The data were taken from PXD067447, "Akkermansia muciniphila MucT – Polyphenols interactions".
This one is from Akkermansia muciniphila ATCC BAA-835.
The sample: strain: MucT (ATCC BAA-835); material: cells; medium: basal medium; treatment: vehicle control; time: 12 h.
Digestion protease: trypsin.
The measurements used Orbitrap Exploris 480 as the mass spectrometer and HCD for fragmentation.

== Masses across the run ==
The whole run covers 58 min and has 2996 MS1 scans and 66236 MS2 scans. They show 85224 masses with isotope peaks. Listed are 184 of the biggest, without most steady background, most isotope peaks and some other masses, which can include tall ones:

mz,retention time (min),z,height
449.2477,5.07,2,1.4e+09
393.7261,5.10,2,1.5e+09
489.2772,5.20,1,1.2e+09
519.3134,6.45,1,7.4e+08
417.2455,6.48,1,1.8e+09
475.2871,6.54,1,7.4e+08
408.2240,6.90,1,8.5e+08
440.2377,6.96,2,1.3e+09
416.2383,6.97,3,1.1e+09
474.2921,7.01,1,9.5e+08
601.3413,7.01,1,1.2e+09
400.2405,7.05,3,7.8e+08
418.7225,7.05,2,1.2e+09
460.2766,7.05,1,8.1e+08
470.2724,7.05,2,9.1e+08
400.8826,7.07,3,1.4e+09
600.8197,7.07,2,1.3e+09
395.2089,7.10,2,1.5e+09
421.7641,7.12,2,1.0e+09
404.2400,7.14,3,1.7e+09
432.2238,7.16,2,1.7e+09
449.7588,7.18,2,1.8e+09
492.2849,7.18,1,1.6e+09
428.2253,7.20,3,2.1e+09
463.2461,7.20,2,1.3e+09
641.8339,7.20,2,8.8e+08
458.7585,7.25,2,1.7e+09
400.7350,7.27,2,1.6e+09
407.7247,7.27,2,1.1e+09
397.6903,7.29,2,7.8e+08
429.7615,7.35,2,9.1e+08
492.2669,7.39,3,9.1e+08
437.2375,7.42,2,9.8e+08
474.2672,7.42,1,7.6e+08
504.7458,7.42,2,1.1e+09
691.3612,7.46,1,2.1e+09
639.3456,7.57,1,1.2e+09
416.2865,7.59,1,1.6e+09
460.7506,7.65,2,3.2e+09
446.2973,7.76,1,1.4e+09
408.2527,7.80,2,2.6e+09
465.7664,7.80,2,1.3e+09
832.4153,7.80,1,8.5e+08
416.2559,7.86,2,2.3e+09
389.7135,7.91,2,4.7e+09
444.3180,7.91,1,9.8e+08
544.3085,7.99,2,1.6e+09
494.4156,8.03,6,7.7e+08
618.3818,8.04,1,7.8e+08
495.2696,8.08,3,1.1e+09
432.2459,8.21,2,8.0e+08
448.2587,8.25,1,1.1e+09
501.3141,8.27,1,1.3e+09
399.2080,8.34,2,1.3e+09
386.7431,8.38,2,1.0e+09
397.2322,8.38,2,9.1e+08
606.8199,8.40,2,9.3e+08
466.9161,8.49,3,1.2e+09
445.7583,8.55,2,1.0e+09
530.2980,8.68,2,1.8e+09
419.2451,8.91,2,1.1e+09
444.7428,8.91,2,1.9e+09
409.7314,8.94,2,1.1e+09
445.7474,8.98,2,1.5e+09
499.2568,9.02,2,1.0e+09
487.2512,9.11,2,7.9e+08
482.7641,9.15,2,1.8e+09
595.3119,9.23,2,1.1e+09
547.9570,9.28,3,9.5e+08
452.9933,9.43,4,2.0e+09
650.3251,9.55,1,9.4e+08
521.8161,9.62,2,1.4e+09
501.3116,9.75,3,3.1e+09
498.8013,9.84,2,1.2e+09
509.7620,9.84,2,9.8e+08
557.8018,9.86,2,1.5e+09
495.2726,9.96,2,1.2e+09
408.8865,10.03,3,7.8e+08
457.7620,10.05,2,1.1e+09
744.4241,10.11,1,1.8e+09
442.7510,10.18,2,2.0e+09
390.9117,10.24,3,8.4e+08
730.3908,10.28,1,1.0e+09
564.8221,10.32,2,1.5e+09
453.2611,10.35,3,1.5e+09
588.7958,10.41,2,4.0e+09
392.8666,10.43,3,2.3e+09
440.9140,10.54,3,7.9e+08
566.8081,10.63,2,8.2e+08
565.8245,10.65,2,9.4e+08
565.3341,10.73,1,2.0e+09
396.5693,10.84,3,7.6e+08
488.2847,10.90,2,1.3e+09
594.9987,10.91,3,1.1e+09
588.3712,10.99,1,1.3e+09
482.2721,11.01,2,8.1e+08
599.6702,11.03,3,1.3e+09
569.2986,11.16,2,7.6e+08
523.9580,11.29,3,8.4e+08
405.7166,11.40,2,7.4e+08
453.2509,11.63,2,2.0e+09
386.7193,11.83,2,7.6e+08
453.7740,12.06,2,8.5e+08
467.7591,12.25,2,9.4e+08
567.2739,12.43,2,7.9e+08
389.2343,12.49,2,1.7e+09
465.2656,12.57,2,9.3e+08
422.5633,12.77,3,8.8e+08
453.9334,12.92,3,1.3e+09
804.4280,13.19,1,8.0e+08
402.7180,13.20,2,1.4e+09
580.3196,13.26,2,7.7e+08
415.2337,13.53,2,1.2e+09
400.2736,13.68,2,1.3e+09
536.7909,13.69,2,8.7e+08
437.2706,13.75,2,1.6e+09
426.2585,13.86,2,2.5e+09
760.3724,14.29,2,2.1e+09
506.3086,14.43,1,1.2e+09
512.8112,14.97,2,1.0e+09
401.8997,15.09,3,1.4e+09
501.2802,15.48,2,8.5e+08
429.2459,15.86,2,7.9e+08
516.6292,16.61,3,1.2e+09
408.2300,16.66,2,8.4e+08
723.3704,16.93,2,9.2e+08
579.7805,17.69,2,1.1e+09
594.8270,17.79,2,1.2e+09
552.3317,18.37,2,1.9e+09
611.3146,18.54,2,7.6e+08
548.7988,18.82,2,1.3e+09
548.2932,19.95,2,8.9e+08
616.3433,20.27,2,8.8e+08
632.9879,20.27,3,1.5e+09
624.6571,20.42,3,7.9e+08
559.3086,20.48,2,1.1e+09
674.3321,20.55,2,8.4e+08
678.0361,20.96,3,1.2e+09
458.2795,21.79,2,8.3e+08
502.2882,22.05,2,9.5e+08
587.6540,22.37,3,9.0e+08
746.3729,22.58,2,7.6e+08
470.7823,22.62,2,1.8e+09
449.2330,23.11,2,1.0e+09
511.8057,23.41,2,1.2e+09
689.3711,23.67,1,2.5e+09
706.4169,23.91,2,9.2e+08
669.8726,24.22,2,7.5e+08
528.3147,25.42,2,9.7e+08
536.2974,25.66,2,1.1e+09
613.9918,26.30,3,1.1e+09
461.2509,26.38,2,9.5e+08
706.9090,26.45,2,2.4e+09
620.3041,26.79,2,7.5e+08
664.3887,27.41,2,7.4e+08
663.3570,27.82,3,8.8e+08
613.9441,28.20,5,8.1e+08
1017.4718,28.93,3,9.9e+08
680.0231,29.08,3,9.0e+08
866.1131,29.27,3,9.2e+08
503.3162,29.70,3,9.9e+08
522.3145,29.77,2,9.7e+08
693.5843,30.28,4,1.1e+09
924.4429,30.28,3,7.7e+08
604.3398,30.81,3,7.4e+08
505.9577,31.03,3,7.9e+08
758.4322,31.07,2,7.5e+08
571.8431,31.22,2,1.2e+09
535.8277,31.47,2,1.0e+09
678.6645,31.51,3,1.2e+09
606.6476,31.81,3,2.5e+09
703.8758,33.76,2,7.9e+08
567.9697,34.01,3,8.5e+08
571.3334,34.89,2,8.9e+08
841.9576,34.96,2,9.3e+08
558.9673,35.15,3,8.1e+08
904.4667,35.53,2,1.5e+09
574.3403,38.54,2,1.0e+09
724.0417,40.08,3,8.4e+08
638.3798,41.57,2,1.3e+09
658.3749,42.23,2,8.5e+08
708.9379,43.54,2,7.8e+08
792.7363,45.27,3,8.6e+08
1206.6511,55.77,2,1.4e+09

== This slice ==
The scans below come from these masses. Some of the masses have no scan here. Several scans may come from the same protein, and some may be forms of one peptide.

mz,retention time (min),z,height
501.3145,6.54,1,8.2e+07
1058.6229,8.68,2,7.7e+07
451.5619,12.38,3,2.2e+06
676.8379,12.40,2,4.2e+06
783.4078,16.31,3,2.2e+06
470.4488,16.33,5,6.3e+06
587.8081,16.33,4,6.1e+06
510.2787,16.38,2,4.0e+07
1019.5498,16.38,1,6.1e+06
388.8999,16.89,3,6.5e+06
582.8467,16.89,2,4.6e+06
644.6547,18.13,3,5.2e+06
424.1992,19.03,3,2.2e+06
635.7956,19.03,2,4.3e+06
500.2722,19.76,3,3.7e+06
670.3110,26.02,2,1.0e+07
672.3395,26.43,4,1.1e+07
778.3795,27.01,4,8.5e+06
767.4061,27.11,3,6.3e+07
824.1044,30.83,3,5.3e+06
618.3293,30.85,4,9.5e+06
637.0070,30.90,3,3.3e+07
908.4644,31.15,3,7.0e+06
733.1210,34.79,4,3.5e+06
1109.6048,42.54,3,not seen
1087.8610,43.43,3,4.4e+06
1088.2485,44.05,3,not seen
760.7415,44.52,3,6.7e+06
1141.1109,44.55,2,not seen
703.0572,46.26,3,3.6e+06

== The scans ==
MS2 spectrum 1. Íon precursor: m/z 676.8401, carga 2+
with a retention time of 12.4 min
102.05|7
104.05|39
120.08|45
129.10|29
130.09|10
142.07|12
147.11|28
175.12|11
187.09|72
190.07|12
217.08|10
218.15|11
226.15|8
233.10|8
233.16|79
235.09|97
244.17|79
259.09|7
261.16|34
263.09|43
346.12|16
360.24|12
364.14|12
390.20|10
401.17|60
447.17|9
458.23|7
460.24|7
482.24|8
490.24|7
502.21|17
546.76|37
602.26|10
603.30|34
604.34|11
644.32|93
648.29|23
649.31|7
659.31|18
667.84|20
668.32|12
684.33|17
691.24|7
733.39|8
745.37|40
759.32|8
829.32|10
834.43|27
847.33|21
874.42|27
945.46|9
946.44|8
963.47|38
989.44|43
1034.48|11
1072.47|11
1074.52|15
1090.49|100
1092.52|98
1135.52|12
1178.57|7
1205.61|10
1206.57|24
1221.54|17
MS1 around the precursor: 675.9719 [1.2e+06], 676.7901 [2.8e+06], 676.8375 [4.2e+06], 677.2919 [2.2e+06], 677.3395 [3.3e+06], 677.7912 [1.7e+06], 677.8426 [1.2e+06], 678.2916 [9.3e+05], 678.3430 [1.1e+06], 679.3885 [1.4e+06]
Assignments:
| m/z | ion |
|---|---|
| 1092.52 | y9+ |
| 233.16 | a2+ |
| 120.08 | F immonium |
| 963.47 | y8+ |
| 546.76 | y9++ |
| 261.16 | b2+ |
| 603.30 | y10++ |
| 129.10 | y1-H2O+ |
| 147.11 | y1+ |
| 834.43 | y7+ |
| 1206.57 | b10+ |
| 667.84 | parent-H2O++ |
| 1074.52 | y9-H2O+ |
| 1135.52 | b9+ |
| 668.32 | parent-NH3++ |
| 1034.48 | b8+ |
| 218.15 | y2+ |
| 604.34 | y5+ |
| 1205.61 | y10+ |
| 130.09 | y1-NH3+ |
| 390.20 | b3+ |
| 945.46 | y8-H2O+ |
| 733.39 | y6+ |
| 946.44 | y8-NH3+ |
| 482.24 | y8++ |
| 458.23 | internal-RETA |
| 1178.57 | a10+ |
| 102.05 | E immonium |
Likeliest peptide: FLEETERETAK, 0.99
Protein: Fucosyltransferase C-terminal domain-containing protein (Amuc_0760, B2UQ61)
Probably co-isolated: MMTDETPSTDPK, 2+, precursor 676.79. Ions: y2+ 244.17, b2+ 263.09, b3+ 364.14, y6+ 644.32, y7+ 745.37, y8+ 874.42, y9+ 989.44, y10+ 1090.49, y11+ 1221.54

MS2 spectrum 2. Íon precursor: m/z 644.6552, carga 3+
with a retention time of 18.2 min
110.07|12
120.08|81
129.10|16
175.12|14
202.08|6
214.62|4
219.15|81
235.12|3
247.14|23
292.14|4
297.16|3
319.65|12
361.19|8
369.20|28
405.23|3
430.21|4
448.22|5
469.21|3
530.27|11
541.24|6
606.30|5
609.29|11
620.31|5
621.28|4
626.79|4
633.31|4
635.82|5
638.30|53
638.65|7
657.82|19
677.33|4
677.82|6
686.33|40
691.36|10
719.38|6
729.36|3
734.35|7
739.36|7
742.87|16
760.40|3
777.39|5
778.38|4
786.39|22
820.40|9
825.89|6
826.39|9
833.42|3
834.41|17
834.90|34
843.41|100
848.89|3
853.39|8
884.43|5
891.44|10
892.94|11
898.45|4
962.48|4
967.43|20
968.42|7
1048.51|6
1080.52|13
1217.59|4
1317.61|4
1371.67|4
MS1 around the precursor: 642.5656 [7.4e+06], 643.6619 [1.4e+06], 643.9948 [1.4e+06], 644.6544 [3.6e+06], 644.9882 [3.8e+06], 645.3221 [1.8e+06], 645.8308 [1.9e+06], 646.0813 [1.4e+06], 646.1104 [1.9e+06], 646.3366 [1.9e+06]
Assignments:
| m/z | ion |
|---|---|
| 843.41 | y16++ |
| 219.15 | a2+ |
| 120.08 | F immonium |
| 638.30 | y6+ |
| 686.33 | y13++ |
| 834.90 | y16-NH3++ |
| 369.20 | y3+ |
| 247.14 | b2+ |
| 786.39 | y15++ |
| 967.43 | y9+ |
| 657.82 | y12++ |
| 834.41 | y16-H2O++ |
| 742.87 | y14++ |
| 175.12 | y1+ |
| 1080.52 | y10+ |
| 319.65 | y6++ |
| 110.07 | H immonium |
| 892.94 | y17++ |
| 609.29 | y11++ |
| 361.19 | b3+ |
| 853.39 | y8+ |
| 638.65 | parent-H2O+++ |
| 734.35 | y14-NH3++ |
| 541.24 | y5+ |
| 677.82 | y13-NH3++ |
| 202.08 | internal-NS |
| 884.43 | y17-NH3++ |
| 777.39 | y15-H2O++ |
| 448.22 | b4+ |
| 430.21 | b4-H2O+ |
| 677.33 | y13-H2O++ |
| 292.14 | internal-GPH |
| 235.12 | internal-PH |
| 405.23 | internal-LGPH |
Likeliest peptide: FVNSLGPHLNNTPGDGHR, 0.99
Protein: Fucosyltransferase C-terminal domain-containing protein (Amuc_0760, B2UQ61)

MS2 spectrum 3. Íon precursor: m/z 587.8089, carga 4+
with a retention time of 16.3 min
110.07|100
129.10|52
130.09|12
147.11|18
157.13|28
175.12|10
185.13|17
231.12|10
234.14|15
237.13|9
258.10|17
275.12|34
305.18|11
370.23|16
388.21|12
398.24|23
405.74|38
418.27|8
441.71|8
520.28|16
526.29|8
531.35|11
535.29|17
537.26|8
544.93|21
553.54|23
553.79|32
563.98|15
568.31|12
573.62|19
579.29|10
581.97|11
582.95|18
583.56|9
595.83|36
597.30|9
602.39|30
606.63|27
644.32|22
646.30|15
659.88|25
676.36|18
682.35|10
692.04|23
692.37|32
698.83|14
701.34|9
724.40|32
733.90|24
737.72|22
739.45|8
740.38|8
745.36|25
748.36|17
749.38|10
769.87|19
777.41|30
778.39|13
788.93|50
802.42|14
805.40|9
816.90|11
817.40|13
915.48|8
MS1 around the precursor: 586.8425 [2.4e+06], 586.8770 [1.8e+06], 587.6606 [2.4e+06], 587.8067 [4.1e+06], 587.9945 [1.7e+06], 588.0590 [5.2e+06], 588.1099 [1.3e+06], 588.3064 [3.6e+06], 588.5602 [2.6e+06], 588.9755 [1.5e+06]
Assignments:
| m/z | ion |
|---|---|
| 110.07 | H immonium |
| 129.10 | y1-H2O+ |
| 405.74 | y8++ |
| 275.12 | b2+ |
| 553.79 | y21++++ iso1 |
| 692.37 | y20+++ iso1 |
| 602.39 | y6+ |
| 157.13 | internal-AL-CO |
| 606.63 | b17+++ |
| 745.36 | b6+ |
| 733.90 | y15++ |
| 692.04 | y20+++ |
| 553.54 | y21++++ |
| 644.32 | b18+++ |
| 737.72 | y21+++ |
| 769.87 | b14++ |
| 147.11 | y1+ |
| 582.95 | b16+++ |
| 185.13 | internal-AL |
| 535.29 | y16+++ |
| 646.30 | b5+ |
| 234.14 | y2+ |
| 568.31 | y17+++ |
| 130.09 | y1-NH3+ |
| 305.18 | y3+ |
| 531.35 | y5+ |
| 237.13 | internal-VH |
| 739.45 | y7+ |
| 441.71 | b7++ |
| 418.27 | y4+ |
| 537.26 | b15+++ |
Likeliest peptide: HHLEEVHGGKEGLDAHALLASK, 0.99
Protein: Fucosyltransferase C-terminal domain-containing protein (Amuc_0760, B2UQ61)

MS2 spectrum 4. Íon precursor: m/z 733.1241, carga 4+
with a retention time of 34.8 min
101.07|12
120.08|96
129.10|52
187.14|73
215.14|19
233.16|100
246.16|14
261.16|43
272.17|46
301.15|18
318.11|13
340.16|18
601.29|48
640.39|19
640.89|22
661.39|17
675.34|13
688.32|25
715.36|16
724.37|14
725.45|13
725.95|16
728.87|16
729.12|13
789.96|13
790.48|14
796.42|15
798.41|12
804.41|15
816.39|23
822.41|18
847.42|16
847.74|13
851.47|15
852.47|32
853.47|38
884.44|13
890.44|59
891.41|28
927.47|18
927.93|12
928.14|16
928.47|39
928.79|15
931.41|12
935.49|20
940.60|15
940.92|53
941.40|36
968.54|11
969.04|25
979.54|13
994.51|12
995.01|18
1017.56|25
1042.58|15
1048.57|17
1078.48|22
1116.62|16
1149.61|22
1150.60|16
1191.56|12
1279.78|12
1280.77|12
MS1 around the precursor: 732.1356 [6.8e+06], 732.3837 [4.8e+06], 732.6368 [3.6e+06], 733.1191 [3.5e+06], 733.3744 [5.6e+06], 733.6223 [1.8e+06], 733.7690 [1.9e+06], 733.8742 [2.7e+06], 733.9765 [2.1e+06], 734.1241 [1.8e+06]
Assignments:
| m/z | ion |
|---|---|
| 233.16 | a2+ |
| 120.08 | F immonium |
| 890.44 | y22+++ |
| 601.29 | y5+ |
| 261.16 | b2+ |
| 928.47 | y23+++ iso1 |
| 688.32 | y6+ |
| 816.39 | y7+ |
| 1078.48 | y9+ |
| 301.15 | y5++ |
| 728.87 | parent-NH3++++ |
| 715.36 | b12-H2O++ |
| 847.42 | y21+++ |
| 928.14 | y23+++ |
| 804.41 | y20+++ |
| 246.16 | y2+ |
| 724.37 | b12++ |
| 729.12 | parent-NH3++++ iso1 |
| 798.41 | y13++ |
| 1191.56 | y10+ |
| 931.41 | y8+ |
| 101.07 | Q immonium |
Likeliest peptide: FLEETERETAKLYKIFDQSPEEAR, 0.99
Protein: Fucosyltransferase C-terminal domain-containing protein (Amuc_0760, B2UQ61)

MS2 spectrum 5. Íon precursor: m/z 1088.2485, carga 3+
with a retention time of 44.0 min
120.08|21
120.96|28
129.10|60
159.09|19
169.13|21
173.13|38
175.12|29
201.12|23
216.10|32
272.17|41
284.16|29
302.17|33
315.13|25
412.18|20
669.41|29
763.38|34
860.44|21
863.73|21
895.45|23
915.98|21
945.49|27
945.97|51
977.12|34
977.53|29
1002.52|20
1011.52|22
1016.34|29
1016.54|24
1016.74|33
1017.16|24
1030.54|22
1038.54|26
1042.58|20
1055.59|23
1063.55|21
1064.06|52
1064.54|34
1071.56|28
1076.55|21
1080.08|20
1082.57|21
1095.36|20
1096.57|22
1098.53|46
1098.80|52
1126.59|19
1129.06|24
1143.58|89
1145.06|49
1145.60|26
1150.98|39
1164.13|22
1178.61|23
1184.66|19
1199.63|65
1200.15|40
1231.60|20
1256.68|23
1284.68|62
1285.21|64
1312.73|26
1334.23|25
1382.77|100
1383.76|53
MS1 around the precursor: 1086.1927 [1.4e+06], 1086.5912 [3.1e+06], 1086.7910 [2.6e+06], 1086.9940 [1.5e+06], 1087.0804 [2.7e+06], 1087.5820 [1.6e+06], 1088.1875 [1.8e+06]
Assignments: no ion series assigned
Likeliest peptide: unknown

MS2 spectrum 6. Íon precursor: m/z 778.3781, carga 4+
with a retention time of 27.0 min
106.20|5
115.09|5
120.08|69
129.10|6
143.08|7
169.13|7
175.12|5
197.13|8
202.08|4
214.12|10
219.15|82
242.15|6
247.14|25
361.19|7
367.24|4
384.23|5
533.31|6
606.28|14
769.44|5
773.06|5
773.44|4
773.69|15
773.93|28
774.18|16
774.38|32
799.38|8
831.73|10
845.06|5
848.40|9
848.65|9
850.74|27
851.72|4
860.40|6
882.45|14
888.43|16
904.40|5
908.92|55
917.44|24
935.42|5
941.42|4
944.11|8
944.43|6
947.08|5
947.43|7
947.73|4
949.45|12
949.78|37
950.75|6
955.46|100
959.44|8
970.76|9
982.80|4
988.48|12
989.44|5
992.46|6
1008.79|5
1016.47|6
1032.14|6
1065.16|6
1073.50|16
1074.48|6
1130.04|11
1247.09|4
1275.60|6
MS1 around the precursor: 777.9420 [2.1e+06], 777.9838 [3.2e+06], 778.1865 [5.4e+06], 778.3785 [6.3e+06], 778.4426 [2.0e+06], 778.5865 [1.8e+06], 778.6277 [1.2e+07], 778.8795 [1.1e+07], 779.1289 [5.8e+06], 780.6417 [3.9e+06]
Compared with scan 2, the neutral mass is about 1178.54 Da heavier. Shared peaks include scan 2's b2+, b3+ and y1+. Shifted by that mass, divided by the ion's charge: scan 2's y6++ to 908.92 (y16++ here), y12++ to 1247.09 (y22++ here), y13++ to 1275.60 (y23++ here).
Assignments:
| m/z | ion |
|---|---|
| 955.46 | y26+++ |
| 219.15 | a2+ |
| 120.08 | F immonium |
| 908.92 | y16++ |
| 774.38 | y13++ |
| 850.74 | y23+++ |
| 247.14 | b2+ |
| 917.44 | y25+++ |
| 1073.50 | y19++ |
| 888.43 | y24+++ |
| 606.28 | y16+++ |
| 882.45 | y7+ |
| 988.48 | y27+++ |
| 1130.04 | y20++ |
| 831.73 | y22+++ |
| 214.12 | internal-VN |
| 959.44 | y17++ |
| 799.38 | y21+++ |
| 361.19 | b3+ |
| 1275.60 | y23++ |
| 860.40 | y15++ |
| 1016.47 | y18++ |
| 533.31 | y5+ |
| 175.12 | y1+ |
| 1247.09 | y22++ |
| 202.08 | internal-NS |
Likeliest peptide: FVNSLGPHLNNTPGDGHRAEDWYASSIR, 0.99
Protein: Fucosyltransferase C-terminal domain-containing protein (Amuc_0760, B2UQ61)

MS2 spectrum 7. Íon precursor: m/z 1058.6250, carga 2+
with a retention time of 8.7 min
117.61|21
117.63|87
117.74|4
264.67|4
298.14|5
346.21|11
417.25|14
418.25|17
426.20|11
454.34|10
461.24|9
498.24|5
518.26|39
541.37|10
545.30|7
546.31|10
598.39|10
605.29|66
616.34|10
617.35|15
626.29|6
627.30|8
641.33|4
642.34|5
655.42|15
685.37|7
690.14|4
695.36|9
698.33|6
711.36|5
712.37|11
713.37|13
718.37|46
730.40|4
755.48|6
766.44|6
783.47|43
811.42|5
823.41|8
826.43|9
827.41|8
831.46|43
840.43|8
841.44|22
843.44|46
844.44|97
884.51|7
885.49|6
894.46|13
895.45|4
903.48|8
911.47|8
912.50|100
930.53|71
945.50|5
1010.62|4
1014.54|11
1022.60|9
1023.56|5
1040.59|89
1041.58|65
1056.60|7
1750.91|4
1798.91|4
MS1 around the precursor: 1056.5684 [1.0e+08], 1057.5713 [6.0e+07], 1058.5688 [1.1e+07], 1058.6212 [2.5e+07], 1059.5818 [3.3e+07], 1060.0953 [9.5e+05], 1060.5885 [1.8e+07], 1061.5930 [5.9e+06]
Assignments: no ion series assigned
Likeliest peptide: no confident match

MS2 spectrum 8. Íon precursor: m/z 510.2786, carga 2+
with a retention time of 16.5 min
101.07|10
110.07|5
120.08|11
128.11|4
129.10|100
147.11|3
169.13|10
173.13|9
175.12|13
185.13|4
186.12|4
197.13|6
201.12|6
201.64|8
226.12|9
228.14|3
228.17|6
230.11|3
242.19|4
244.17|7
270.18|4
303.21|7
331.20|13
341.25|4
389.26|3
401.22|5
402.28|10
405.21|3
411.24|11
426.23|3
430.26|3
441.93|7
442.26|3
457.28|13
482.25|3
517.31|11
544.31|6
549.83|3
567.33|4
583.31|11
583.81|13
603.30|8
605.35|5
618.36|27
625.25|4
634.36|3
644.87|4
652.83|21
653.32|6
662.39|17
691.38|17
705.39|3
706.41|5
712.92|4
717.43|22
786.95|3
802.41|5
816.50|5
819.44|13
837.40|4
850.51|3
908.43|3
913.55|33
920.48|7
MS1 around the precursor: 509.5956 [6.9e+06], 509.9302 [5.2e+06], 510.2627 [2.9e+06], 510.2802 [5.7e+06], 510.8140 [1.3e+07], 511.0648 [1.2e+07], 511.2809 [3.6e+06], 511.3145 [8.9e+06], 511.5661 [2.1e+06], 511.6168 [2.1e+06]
Assignments:
| m/z | ion |
|---|---|
| 129.10 | y1-H2O+ |
| 691.38 | y6+ |
| 331.20 | y3+ |
| 819.44 | y7+ |
| 120.08 | F immonium |
| 101.07 | Q immonium |
| 173.13 | a2+ |
| 920.48 | y8+ |
| 244.17 | y2+ |
| 201.12 | b2+ |
| 544.31 | y5+ |
| 401.22 | y7-H2O++ |
| 802.41 | y7-NH3+ |
| 147.11 | y1+ |
| 430.26 | y4+ |
Likeliest peptide: VTQFNVSPK, 0.99
Protein: 7-carboxy-7-deazaguanine synthase (queE, B2UQ09)
Probably co-isolated: VKIKFTPQGKPVVTDVKR, 4+, precursor 510.81. Ions: y1+ 175.12, b2+ 228.17, y2+ 303.21, b3+ 341.25, y3+ 402.28, y4+ 517.31, y5+ 618.36, y6+ 717.43, y7+ 816.50, y8+ 913.55

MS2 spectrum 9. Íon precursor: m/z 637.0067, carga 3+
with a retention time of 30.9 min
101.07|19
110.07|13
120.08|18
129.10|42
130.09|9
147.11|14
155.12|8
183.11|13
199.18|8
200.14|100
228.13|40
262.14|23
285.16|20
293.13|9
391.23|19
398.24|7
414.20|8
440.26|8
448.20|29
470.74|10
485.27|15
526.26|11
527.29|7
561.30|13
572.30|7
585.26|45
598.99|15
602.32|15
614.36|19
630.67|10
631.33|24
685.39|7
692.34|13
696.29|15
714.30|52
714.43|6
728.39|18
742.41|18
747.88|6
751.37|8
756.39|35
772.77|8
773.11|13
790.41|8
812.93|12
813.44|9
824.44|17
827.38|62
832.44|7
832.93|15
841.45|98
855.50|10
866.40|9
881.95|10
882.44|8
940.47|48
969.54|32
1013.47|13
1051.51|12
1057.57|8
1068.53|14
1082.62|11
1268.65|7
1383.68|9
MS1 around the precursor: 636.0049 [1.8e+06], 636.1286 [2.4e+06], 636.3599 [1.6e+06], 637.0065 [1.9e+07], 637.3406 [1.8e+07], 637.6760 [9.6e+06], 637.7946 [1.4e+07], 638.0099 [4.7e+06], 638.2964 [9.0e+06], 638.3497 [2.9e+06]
Assignments:
| m/z | ion |
|---|---|
| 200.14 | a2+ |
| 841.45 | y15++ |
| 827.38 | y7+ |
| 714.30 | y6+ |
| 940.47 | y8+ |
| 585.26 | y5+ |
| 129.10 | y1-H2O+ |
| 228.13 | b2+ |
| 756.39 | y13++ |
| 969.54 | b9+ |
| 448.20 | y4+ |
| 631.33 | parent-NH3+++ |
| 262.14 | y2+ |
| 285.16 | b3+ |
| 101.07 | Q immonium |
| 728.39 | b7+ |
| 824.44 | b15++ |
| 598.99 | y16+++ |
| 832.93 | y15-NH3++ |
| 696.29 | y6-H2O+ |
| 485.27 | b9++ |
| 147.11 | y1+ |
| 1068.53 | y9+ |
| 561.30 | y15+++ |
| 692.34 | y12++ |
| 110.07 | H immonium |
| 812.93 | y14++ |
| 1051.51 | y9-NH3+ |
| 526.26 | y9-NH3++ |
| 1082.62 | b10+ |
| 470.74 | y8++ |
| 881.95 | b16++ |
| 1383.68 | y12+ |
| 293.13 | y5++ |
| 130.09 | y1-NH3+ |
| 414.20 | y7++ |
| 1268.65 | y11+ |
| 832.44 | y15-H2O++ |
| 398.24 | b4+ |
| 747.88 | y13-NH3++ |
Likeliest peptide: NLGLKDSLQLLEHGEDK, 0.99
Protein: Methylenetetrahydrofolate reductase (Amuc_1055, B2UQZ6)

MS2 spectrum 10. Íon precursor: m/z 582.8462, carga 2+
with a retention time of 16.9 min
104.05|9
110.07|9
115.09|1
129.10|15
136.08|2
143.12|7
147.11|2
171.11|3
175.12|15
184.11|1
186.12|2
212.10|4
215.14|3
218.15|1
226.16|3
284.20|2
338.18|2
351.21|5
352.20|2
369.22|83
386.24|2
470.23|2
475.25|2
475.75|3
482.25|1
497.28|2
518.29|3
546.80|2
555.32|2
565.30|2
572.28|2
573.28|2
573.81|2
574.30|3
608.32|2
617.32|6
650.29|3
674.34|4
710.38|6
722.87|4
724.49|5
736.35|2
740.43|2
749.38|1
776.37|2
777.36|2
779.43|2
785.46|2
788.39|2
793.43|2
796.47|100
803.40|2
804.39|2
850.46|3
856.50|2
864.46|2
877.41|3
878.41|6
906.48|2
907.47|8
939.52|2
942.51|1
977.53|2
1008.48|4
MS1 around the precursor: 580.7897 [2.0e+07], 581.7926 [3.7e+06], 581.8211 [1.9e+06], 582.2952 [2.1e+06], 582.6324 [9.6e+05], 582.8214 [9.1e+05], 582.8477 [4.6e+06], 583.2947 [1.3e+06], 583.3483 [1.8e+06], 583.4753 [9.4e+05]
Assignments:
| m/z | ion |
|---|---|
| 796.47 | b8+ |
| 369.22 | y3+ |
| 175.12 | y1+ |
| 143.12 | a2+ |
| 351.21 | y3-H2O+ |
| 171.11 | b2+ |
| 352.20 | y3-NH3+ |
| 864.46 | y8-NH3+ |
| 284.20 | b3+ |
| 779.43 | b8-NH3+ |
| 793.43 | y7-NH3+ |
Likeliest peptide: AVLALRGDPPR, 0.90
Protein: Methylenetetrahydrofolate reductase (Amuc_1055, B2UQZ6)

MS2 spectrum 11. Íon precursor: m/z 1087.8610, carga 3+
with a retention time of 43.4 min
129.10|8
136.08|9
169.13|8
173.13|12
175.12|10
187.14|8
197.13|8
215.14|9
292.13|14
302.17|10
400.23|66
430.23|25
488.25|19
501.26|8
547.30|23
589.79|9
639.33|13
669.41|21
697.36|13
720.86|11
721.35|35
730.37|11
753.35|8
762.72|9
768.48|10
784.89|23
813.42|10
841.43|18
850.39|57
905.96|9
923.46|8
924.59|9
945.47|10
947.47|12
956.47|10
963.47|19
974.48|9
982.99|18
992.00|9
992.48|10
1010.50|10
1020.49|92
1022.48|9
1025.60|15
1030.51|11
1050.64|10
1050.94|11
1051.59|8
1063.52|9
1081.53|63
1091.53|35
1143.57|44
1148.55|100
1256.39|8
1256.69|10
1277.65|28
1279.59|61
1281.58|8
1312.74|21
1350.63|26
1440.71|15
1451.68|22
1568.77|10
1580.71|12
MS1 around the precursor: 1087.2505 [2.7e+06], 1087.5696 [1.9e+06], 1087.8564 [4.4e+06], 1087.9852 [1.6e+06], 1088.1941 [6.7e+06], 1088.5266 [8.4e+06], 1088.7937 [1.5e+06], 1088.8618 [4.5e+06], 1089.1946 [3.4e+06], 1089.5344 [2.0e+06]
Assignments: no ion series assigned
Likeliest peptide: none found

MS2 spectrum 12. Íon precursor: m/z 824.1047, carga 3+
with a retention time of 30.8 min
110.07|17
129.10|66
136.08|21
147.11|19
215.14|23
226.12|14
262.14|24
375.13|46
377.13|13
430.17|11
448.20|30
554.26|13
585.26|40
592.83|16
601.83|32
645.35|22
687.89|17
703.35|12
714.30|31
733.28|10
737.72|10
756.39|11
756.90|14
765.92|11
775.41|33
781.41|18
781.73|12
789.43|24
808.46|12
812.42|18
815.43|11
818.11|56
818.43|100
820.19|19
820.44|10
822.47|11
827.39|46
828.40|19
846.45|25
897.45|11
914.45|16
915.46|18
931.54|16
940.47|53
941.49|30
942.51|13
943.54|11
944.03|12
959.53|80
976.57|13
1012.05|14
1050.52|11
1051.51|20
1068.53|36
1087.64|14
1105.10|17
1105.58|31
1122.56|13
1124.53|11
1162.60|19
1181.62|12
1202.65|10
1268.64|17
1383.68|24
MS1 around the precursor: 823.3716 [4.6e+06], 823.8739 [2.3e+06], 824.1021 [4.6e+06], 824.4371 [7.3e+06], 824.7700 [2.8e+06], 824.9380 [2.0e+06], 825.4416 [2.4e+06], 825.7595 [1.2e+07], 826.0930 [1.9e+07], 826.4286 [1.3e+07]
Compared with scan 9, the neutral mass is about 561.29 Da heavier. Shared peaks include that scan's y5+, y6+, y7+, y8+, y9+, y11+, y12+ and y13++. Shifted by that mass, divided by the ion's charge: that scan's b2+ to 789.43 (b6+ here), b3+ to 846.45 (b7+ here), b4+ to 959.53 (b8+ here), b9++ to 765.92 (b13++ here), b15++ to 1105.10 (b19++ here).
Assignments:
| m/z | ion |
|---|---|
| 818.43 | parent-NH3+++ |
| 959.53 | b8+ |
| 129.10 | y1-H2O+ |
| 818.11 | parent-H2O+++ |
| 940.47 | y8+ |
| 827.39 | y7+ |
| 585.26 | y5+ |
| 1068.53 | y9+ |
| 601.83 | b10++ |
| 714.30 | y6+ |
| 1105.58 | y19-H2O++ |
| 448.20 | y4+ |
| 846.45 | b7+ |
| 789.43 | b6+ |
| 1383.68 | y12+ |
| 262.14 | y2+ |
| 215.14 | a2+ |
| 645.35 | b11++ |
| 136.08 | Y immonium |
| 1051.51 | y9-NH3+ |
| 147.11 | y1+ |
| 1162.60 | b20++ |
| 1268.64 | y11+ |
| 1105.10 | b19++ |
| 110.07 | H immonium |
| 931.54 | a8+ |
| 592.83 | b10-H2O++ |
| 1087.64 | b9+ |
| 756.90 | y13++ iso1 |
| 1012.05 | b17++ |
| 942.51 | b8-NH3+ |
| 1181.62 | y10+ |
| 822.47 | b14++ |
| 765.92 | b13++ |
| 1050.52 | y9-H2O+ |
| 756.39 | y13++ |
| 943.54 | b16++ |
| 1202.65 | b10+ |
Likeliest peptide: EIYRNLGLKDSLQLLEHGEDK, 0.99
Protein: Methylenetetrahydrofolate reductase (Amuc_1055, B2UQZ6)

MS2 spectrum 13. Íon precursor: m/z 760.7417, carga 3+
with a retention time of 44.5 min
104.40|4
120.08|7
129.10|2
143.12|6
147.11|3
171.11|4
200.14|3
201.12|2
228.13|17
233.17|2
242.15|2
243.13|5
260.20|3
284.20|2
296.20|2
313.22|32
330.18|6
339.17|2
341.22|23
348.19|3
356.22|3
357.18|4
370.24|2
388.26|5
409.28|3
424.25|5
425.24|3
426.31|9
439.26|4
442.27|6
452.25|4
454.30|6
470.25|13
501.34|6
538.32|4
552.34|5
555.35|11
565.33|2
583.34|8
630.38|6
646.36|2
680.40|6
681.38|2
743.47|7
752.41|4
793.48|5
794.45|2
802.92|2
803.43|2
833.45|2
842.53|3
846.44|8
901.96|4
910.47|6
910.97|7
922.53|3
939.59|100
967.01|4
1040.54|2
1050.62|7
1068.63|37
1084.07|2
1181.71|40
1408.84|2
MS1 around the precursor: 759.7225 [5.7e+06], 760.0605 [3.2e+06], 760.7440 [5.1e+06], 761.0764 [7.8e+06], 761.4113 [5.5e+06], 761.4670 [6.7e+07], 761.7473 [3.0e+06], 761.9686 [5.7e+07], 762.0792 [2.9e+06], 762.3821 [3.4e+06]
Assignments:
| m/z | ion |
|---|---|
| 846.44 | y15++ |
| 910.97 | y16++ iso1 |
| 120.08 | F immonium |
| 501.34 | y4+ |
| 910.47 | y16++ |
| 330.18 | b3-H2O+ |
| 752.41 | y13++ |
| 901.96 | y16-NH3++ |
| 967.01 | y17++ |
| 260.20 | y2+ |
| 147.11 | y1+ |
| 348.19 | b3+ |
| 1084.07 | y19++ |
| 129.10 | y1-H2O+ |
| 646.36 | y11++ |
| 803.43 | y14++ iso1 |
| 201.12 | b2+ |
| 1040.54 | y18++ |
| 802.92 | y14++ |
Likeliest peptide: ISFLQSTPDFGREGMLQLLK, 0.85
Protein: Fucosyltransferase C-terminal domain-containing protein (Amuc_0760, B2UQ61)
Probably co-isolated: LGGILEPVLEIQLK, 2+, precursor 761.47. Ions: b2+ 171.11, b3+ 228.13, b4+ 341.22, y3+ 388.26, b5+ 454.30, b6+ 583.34, y5+ 630.38, b7+ 680.40, y6+ 743.47, y7+ 842.53, y8+ 939.59, y9+ 1068.63, y10+ 1181.71, y13+ 1408.84

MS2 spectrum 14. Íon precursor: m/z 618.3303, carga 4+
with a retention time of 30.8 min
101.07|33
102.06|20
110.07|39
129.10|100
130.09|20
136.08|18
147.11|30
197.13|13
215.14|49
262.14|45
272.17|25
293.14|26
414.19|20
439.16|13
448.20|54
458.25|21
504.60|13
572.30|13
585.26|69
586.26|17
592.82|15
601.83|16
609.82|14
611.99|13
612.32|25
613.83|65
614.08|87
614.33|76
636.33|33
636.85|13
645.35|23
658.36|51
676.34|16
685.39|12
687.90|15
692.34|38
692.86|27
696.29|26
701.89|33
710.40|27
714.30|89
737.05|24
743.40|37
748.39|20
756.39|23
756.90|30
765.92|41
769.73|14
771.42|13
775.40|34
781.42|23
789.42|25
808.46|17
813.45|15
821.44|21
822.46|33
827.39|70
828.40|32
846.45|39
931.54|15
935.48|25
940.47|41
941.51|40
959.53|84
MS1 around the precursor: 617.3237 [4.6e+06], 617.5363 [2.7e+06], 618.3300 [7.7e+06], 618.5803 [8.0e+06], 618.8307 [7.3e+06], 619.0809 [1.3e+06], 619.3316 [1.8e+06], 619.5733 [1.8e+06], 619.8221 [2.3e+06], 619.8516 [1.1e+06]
Same neutral mass as scan 12, at another charge and at about the same time. The peaks in common include scan 12's y1+, y2+, y4+, y5+, y6+, y7+, y8+ and y13++.
Assignments:
| m/z | ion |
|---|---|
| 129.10 | y1-H2O+ |
| 714.30 | y6+ |
| 614.08 | parent-NH3++++ |
| 959.53 | b8+ |
| 614.33 | parent-NH3++++ iso1 |
| 827.39 | y7+ |
| 585.26 | y5+ |
| 613.83 | parent-H2O++++ |
| 448.20 | y4+ |
| 215.14 | a2+ |
| 262.14 | y2+ |
| 940.47 | y8+ |
| 765.92 | b13++ |
| 110.07 | H immonium |
| 846.45 | b7+ |
| 692.34 | y12++ |
| 743.40 | y19+++ |
| 775.40 | b20+++ |
| 822.46 | b14++ |
| 101.07 | Q immonium |
| 701.89 | b12++ |
| 147.11 | y1+ |
| 756.90 | b13-H2O++ |
| 293.14 | y5++ |
| 696.29 | y6-H2O+ |
| 789.42 | b6+ |
| 737.05 | b19+++ |
| 645.35 | b11++ |
| 756.39 | y13++ |
| 414.19 | y7++ |
| 102.06 | a1+ |
| 130.09 | y1-NH3+ |
| 136.08 | Y immonium |
| 676.34 | b5+ |
| 601.83 | b10++ |
| 931.54 | a8+ |
| 813.45 | b14-H2O++ |
| 592.82 | b10-H2O++ |
| 771.42 | b6-H2O+ |
| 504.60 | y13+++ |
| 439.16 | internal-HGED |
Likeliest peptide: EIYRNLGLKDSLQLLEHGEDK, 0.99
Protein: Methylenetetrahydrofolate reductase (Amuc_1055, B2UQZ6)

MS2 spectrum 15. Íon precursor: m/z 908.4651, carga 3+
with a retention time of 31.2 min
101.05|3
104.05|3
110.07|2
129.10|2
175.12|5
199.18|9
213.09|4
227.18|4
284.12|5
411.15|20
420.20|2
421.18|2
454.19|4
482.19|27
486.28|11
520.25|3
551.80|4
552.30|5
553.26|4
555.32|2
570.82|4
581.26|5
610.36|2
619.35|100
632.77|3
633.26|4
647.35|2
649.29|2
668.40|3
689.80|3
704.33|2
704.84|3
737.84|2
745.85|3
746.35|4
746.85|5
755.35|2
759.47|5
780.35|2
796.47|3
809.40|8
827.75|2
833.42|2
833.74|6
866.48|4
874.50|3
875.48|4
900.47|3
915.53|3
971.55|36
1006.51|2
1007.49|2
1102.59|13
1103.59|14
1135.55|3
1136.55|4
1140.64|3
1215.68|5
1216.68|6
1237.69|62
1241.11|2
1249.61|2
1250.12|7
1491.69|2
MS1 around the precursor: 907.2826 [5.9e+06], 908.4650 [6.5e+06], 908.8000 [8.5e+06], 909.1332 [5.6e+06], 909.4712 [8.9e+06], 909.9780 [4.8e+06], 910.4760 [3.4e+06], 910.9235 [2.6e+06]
Assignments:
| m/z | ion |
|---|---|
| 971.55 | y8+ |
| 1103.59 | y9+ iso1 |
| 1102.59 | y9+ |
| 486.28 | y8++ |
| 199.18 | a2+ |
| 1216.68 | y10+ iso1 |
| 746.85 | b14-NH3++ iso1 |
| 175.12 | y1+ |
| 759.47 | y6+ |
| 1215.68 | y10+ |
| 552.30 | y9++ iso1 |
| 746.35 | b14-NH3++ |
| 551.80 | y9++ |
| 227.18 | b2+ |
| 1136.55 | b10+ iso1 |
| 104.05 | M immonium |
| 745.85 | b14-H2O++ |
| 1135.55 | b10+ |
| 520.25 | internal-PDHAV |
| 704.84 | b13++ iso1 |
| 874.50 | y7+ |
| 1006.51 | b9+ |
| 647.35 | b6+ |
| 1491.69 | b14-NH3+ |
| 421.18 | internal-PDHA |
| 704.33 | b13++ |
| 110.07 | H immonium |
Likeliest peptide: LLPDHAVEMETNGTIMPDTELLKR, 0.90
Protein: 7-carboxy-7-deazaguanine synthase (queE, B2UQ09)

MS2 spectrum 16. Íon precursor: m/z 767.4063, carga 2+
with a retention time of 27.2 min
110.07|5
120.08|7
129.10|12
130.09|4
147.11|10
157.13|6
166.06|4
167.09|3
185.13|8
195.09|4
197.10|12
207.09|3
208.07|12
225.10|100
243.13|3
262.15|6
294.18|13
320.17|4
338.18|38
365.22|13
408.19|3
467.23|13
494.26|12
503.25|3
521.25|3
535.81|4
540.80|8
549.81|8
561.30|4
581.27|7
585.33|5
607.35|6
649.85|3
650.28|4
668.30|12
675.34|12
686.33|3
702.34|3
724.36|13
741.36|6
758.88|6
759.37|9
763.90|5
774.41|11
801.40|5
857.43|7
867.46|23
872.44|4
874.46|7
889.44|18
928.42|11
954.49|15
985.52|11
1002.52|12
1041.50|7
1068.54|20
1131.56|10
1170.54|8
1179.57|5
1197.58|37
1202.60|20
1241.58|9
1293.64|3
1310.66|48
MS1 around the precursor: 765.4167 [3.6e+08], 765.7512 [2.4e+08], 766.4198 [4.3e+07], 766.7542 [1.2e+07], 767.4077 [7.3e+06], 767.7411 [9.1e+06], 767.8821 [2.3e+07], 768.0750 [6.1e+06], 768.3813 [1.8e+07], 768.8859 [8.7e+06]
Assignments: no ion series assigned
Likeliest peptide: unidentified
Seems to contain ions of: LAVMRDGNKIAELDVNAVESR, 3+, precursor 767.41. Ions: b2+ 185.13, y2+ 262.15, y5+ 561.30, y6+ 675.34, y7+ 774.41, b8+ 857.43, y8+ 889.44, b9+ 985.52, y9+ 1002.52, y10+ 1131.56, y11+ 1202.60

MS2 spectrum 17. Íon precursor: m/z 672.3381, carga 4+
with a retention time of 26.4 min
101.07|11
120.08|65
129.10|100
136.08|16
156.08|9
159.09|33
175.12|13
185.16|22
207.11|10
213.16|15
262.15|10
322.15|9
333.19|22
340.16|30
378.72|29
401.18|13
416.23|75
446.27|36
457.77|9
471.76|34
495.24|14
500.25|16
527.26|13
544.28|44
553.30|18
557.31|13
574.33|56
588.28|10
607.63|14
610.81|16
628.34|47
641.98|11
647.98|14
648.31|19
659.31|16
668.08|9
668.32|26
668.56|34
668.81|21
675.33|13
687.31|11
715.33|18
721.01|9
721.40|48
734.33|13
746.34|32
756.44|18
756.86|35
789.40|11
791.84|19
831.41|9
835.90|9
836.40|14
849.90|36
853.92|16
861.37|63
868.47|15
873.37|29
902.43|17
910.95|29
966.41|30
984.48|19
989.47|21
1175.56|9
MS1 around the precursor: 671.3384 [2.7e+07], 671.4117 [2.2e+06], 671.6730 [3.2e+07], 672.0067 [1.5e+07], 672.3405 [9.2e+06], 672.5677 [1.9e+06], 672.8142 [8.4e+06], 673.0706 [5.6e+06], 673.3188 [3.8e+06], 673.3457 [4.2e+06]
Assignments: no ion series assigned
Likeliest peptide: unknown

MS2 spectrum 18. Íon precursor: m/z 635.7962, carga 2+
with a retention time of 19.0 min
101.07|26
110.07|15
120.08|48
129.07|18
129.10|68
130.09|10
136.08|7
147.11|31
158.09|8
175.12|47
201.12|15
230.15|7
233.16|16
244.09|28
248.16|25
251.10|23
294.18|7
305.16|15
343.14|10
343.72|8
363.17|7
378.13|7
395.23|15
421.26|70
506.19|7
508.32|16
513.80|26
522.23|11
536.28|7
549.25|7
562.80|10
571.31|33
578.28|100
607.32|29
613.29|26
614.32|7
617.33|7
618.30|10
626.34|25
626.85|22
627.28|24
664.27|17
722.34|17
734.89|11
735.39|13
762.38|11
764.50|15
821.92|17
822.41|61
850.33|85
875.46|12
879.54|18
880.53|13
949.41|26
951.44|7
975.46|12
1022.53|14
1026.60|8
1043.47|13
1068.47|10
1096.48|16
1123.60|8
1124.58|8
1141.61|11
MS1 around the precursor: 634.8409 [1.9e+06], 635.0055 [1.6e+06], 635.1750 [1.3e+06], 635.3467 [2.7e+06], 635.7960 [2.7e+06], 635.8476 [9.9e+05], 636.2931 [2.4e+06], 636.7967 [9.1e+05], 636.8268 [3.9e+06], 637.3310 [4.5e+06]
Assignments:
| m/z | ion |
|---|---|
| 578.28 | y9++ |
| 850.33 | b7+ |
| 421.26 | y3+ |
| 120.08 | F immonium |
| 175.12 | y1+ |
| 607.32 | y5+ |
| 949.41 | b8+ |
| 627.28 | parent-NH3++ |
| 251.10 | a2+ |
| 664.27 | b5+ |
| 722.34 | y6+ |
| 1096.48 | b9+ |
| 305.16 | y2-NH3+ |
| 975.46 | y8-NH3+ |
| 1068.47 | a9+ |
| 158.09 | y1-NH3+ |
| 536.28 | y4+ |
| 136.08 | Y immonium |
| 549.25 | b4+ |
Likeliest peptide: DYNRDADVFR, 0.99
Protein: Methylenetetrahydrofolate reductase (Amuc_1055, B2UQZ6)

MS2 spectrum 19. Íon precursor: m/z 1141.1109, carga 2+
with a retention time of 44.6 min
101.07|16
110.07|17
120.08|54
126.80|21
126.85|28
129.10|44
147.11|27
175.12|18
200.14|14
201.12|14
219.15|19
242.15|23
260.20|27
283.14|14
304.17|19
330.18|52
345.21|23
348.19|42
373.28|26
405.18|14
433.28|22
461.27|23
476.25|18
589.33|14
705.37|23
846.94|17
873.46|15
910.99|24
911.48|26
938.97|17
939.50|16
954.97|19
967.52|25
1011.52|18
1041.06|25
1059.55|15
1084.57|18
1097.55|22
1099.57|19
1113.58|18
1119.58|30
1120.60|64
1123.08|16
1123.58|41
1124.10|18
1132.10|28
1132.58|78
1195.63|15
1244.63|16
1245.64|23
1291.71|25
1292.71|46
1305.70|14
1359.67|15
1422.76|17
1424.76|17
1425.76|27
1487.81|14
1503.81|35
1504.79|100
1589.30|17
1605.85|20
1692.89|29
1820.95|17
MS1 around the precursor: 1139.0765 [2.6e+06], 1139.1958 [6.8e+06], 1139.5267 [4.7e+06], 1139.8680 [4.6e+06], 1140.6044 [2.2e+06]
Against scan 13, the neutral mass is about 1.00 Da heavier. Shared peaks include that scan's b2+, b3+, y1+ and y2+. Shifted by that mass, divided by the ion's charge: scan 13's y15++ to 846.94, y16++ to 910.99, y17++ to 967.52, y18++ to 1041.06, y19++ to 1084.57.
Assignments:
| m/z | ion |
|---|---|
| 1504.79 | y13+ |
| 1132.58 | parent-NH3++ |
| 120.08 | F immonium |
| 330.18 | b3-H2O+ |
| 1292.71 | y11+ |
| 129.10 | y1-H2O+ |
| 348.19 | b3+ |
| 1692.89 | y15+ |
| 1132.10 | parent-H2O++ |
| 260.20 | y2+ |
| 147.11 | y1+ |
| 373.28 | y3+ |
| 967.52 | y17++ |
| 1041.06 | y18++ |
| 910.99 | y16++ |
| 242.15 | internal-LQ |
| 461.27 | b4+ |
| 1605.85 | y14+ |
| 954.97 | b17++ |
| 1011.52 | b18++ |
| 1084.57 | y19++ |
| 846.94 | y15++ |
| 1820.95 | y16+ |
| 101.07 | Q immonium |
| 1059.55 | b19-NH3++ |
| 201.12 | b2+ |
| 589.33 | b5+ |
Likeliest peptide: ISFLQSTPDFGREGMLQ(deam)LLK, 0.90
Protein: Fucosyltransferase C-terminal domain-containing protein (Amuc_0760, B2UQ61)

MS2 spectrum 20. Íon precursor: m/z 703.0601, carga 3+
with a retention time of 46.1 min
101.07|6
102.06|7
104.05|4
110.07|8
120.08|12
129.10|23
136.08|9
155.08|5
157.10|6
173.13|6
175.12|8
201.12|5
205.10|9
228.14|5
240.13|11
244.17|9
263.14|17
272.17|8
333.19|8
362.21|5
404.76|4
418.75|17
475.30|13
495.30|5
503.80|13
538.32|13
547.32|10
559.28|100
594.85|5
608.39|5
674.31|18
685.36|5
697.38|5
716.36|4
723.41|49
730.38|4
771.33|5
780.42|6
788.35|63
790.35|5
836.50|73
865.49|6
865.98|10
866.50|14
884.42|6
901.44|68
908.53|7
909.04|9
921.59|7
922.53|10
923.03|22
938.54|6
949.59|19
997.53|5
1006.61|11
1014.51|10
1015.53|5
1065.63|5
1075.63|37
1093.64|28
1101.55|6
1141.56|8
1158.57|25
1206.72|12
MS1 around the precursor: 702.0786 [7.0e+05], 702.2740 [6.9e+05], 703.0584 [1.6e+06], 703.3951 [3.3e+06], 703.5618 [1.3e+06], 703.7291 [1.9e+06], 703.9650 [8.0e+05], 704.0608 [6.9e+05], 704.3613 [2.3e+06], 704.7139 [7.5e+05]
Assignments:
| m/z | ion |
|---|---|
| 559.28 | y5+ |
| 836.50 | b8+ |
| 901.44 | y8+ |
| 788.35 | y7+ |
| 723.41 | b7+ |
| 1075.63 | b11-H2O+ |
| 1093.64 | b11+ |
| 1158.57 | y11+ |
| 949.59 | b9+ |
| 674.31 | y6+ |
| 418.75 | b8++ |
| 475.30 | b9++ |
| 503.80 | b10++ |
| 538.32 | b11-H2O++ |
| 1206.72 | b12+ |
| 1006.61 | b10+ |
| 1014.51 | y9+ |
| 547.32 | b11++ |
| 333.19 | y3+ |
| 175.12 | y1+ |
| 102.06 | E immonium |
| 921.59 | a9+ |
| 1101.55 | y10+ |
| 173.13 | internal-SI-CO |
| 771.33 | y7-NH3+ |
| 608.39 | b6+ |
| 362.21 | b7++ |
| 201.12 | internal-SI |
| 495.30 | b5+ |
| 697.38 | parent-NH3+++ |
| 594.85 | b12-H2O++ |
| 228.14 | internal-LN |
Likeliest peptide: AARPVLDLLGSILNDPESAR, 0.90
Protein: Transcriptional regulator, TetR family (Amuc_1058, B2UQZ9)

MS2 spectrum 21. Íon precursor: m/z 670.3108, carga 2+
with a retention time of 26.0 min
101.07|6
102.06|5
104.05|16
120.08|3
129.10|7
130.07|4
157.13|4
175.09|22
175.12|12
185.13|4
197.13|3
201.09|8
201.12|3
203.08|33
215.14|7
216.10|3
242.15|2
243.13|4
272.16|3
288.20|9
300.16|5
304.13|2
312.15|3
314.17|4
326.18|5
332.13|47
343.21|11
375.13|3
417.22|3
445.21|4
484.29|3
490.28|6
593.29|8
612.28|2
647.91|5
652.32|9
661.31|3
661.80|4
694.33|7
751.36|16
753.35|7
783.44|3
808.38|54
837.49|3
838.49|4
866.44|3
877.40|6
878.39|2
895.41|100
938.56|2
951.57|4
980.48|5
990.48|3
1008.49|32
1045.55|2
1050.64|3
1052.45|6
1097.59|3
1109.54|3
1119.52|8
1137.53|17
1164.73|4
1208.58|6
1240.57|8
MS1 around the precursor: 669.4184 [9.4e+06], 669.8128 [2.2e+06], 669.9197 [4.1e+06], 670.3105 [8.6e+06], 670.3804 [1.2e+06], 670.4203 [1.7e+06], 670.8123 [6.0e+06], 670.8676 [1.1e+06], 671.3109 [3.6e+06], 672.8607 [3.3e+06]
Assignments:
| m/z | ion |
|---|---|
| 895.41 | y9+ |
| 808.38 | y8+ |
| 332.13 | b3+ |
| 203.08 | b2+ |
| 1008.49 | y10+ |
| 175.09 | a2+ |
| 1137.53 | y11+ |
| 104.05 | M immonium |
| 751.36 | y7+ |
| 175.12 | y1+ |
| 343.21 | y3+ |
| 201.09 | internal-AE |
| 593.29 | y5+ |
| 1119.52 | y11-H2O+ |
| 694.33 | y6+ |
| 215.14 | internal-EL-CO |
| 1208.58 | y12+ |
| 877.40 | y9-H2O+ |
| 490.28 | y4+ |
| 102.06 | E immonium |
| 326.18 | y3-NH3+ |
| 661.80 | parent-NH3++ |
| 314.17 | internal-AEL |
| 243.13 | internal-EL |
| 445.21 | b4+ |
| 417.22 | a4+ |
| 990.48 | y10-H2O+ |
| 120.08 | F immonium |
| 216.10 | internal-GGT |
| 201.12 | internal-LS |
| 661.31 | parent-H2O++ |
| 304.13 | a3+ |
Likeliest peptide: MAELSGGTCFPAR, 0.99
Protein: Methylenetetrahydrofolate reductase (Amuc_1055, B2UQZ6)

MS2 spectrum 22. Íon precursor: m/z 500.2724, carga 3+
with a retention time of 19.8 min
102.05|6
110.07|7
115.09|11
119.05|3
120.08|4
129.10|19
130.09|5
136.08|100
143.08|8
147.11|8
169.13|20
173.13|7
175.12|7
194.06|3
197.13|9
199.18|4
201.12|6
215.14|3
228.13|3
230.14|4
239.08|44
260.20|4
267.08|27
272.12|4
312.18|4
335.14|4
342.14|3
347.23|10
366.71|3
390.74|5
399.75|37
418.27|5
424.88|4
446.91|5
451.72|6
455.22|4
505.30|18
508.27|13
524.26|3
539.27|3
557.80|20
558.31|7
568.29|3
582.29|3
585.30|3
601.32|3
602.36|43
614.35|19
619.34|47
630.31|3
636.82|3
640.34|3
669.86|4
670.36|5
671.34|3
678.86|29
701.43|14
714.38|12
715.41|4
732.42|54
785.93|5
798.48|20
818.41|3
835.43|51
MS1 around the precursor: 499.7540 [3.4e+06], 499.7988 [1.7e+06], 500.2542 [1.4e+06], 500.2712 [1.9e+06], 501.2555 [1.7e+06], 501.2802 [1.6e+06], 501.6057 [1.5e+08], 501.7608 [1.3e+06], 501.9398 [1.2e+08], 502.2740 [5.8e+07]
Assignments:
| m/z | ion |
|---|---|
| 136.08 | Y immonium |
| 678.86 | y10++ |
| 557.80 | y8++ |
| 614.35 | y9++ |
| 508.27 | y7++ |
| 714.38 | y11++ |
| 115.09 | a2+ |
| 143.08 | b2+ |
| 175.12 | y1+ |
| 110.07 | H immonium |
| 451.72 | y6++ |
| 102.05 | E immonium |
| 670.36 | y10-NH3++ |
| 669.86 | y10-H2O++ |
| 272.12 | b3+ |
| 585.30 | y4-NH3+ |
Likeliest peptide: AAELVLHYPC(pam)RR, 0.70
Protein: 7-carboxy-7-deazaguanine synthase (queE, B2UQ09), if the peptide is right

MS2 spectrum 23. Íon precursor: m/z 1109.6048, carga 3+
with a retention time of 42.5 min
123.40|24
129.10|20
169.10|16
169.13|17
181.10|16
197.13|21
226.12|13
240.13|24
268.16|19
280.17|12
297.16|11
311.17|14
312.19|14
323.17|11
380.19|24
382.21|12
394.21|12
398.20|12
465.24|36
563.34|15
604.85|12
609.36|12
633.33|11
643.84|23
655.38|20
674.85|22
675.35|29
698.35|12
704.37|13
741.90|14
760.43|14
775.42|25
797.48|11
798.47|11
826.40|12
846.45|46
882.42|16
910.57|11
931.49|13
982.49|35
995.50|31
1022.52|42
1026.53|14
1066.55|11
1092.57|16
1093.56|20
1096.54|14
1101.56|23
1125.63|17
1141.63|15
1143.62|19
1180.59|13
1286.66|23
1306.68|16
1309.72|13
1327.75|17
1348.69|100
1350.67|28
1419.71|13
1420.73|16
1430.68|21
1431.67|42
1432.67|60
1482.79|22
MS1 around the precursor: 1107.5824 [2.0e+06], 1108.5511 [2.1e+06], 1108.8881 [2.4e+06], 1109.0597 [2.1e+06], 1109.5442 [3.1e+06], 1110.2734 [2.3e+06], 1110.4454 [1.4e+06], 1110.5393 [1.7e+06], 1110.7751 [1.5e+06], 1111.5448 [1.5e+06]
Assignments: no ion series assigned
Likeliest peptide: unidentified

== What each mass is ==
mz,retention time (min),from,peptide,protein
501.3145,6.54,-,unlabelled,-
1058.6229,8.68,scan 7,unlabelled,-
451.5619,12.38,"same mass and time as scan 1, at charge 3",FLEETERETAK,Fucosyltransferase C-terminal domain-containing protein (B2UQ61)
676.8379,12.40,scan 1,FLEETERETAK,Fucosyltransferase C-terminal domain-containing protein (B2UQ61)
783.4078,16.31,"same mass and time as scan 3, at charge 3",HHLEEVHGGKEGLDAHALLASK,Fucosyltransferase C-terminal domain-containing protein (B2UQ61)
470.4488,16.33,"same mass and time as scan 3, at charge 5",HHLEEVHGGKEGLDAHALLASK,Fucosyltransferase C-terminal domain-containing protein (B2UQ61)
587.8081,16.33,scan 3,HHLEEVHGGKEGLDAHALLASK,Fucosyltransferase C-terminal domain-containing protein (B2UQ61)
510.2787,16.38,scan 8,VTQFNVSPK,queE
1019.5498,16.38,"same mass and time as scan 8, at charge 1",VTQFNVSPK,queE
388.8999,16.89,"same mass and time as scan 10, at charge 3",AVLALRGDPPR,Methylenetetrahydrofolate reductase (B2UQZ6)
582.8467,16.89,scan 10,AVLALRGDPPR,Methylenetetrahydrofolate reductase (B2UQZ6)
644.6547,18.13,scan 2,FVNSLGPHLNNTPGDGHR,Fucosyltransferase C-terminal domain-containing protein (B2UQ61)
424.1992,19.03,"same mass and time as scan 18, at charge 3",DYNRDADVFR,Methylenetetrahydrofolate reductase (B2UQZ6)
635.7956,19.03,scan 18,DYNRDADVFR,Methylenetetrahydrofolate reductase (B2UQZ6)
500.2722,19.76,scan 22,AAELVLHYPC(pam)RR (uncertain),"queE, if the peptide is right"
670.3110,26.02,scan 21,MAELSGGTCFPAR,Methylenetetrahydrofolate reductase (B2UQZ6)
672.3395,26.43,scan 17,unlabelled,-
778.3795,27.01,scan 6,FVNSLGPHLNNTPGDGHRAEDWYASSIR,Fucosyltransferase C-terminal domain-containing protein (B2UQ61)
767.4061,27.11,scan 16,unlabelled,-
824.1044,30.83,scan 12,EIYRNLGLKDSLQLLEHGEDK,Methylenetetrahydrofolate reductase (B2UQZ6)
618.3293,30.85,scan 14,EIYRNLGLKDSLQLLEHGEDK,Methylenetetrahydrofolate reductase (B2UQZ6)
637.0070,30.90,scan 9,NLGLKDSLQLLEHGEDK,Methylenetetrahydrofolate reductase (B2UQZ6)
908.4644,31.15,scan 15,LLPDHAVEMETNGTIMPDTELLKR,queE
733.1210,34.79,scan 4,FLEETERETAKLYKIFDQSPEEAR,Fucosyltransferase C-terminal domain-containing protein (B2UQ61)
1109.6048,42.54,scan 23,unlabelled,-
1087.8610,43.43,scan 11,unlabelled,-
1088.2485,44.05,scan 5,unlabelled,-
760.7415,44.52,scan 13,ISFLQSTPDFGREGMLQLLK,Fucosyltransferase C-terminal domain-containing protein (B2UQ61)
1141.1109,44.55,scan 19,ISFLQSTPDFGREGMLQ(deam)LLK,Fucosyltransferase C-terminal domain-containing protein (B2UQ61)
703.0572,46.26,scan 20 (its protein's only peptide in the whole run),AARPVLDLLGSILNDPESAR,"Transcriptional regulator, TetR family (B2UQZ9) (rests on one peptide)"

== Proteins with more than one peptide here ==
- Scans 1, 2, 3, 4, 6, 13 and 19: 6 peptides of Fucosyltransferase C-terminal domain-containing protein (Amuc_0760, B2UQ61). These scans cover residues 6-25, 104-125, 154-181 and 275-298 of its 332 residues.
- Scans 8 and 15: 2 peptides of 7-carboxy-7-deazaguanine synthase (queE, B2UQ09). These scans cover residues 95-127 of its 227 residues. Scan 22 may belong here too.
- Scans 9, 10, 12, 14, 18 and 21: 5 peptides of Methylenetetrahydrofolate reductase (Amuc_1055, B2UQZ6). These scans cover residues 103-113, 117-126, 228-240 and 291-311 of its 311 residues.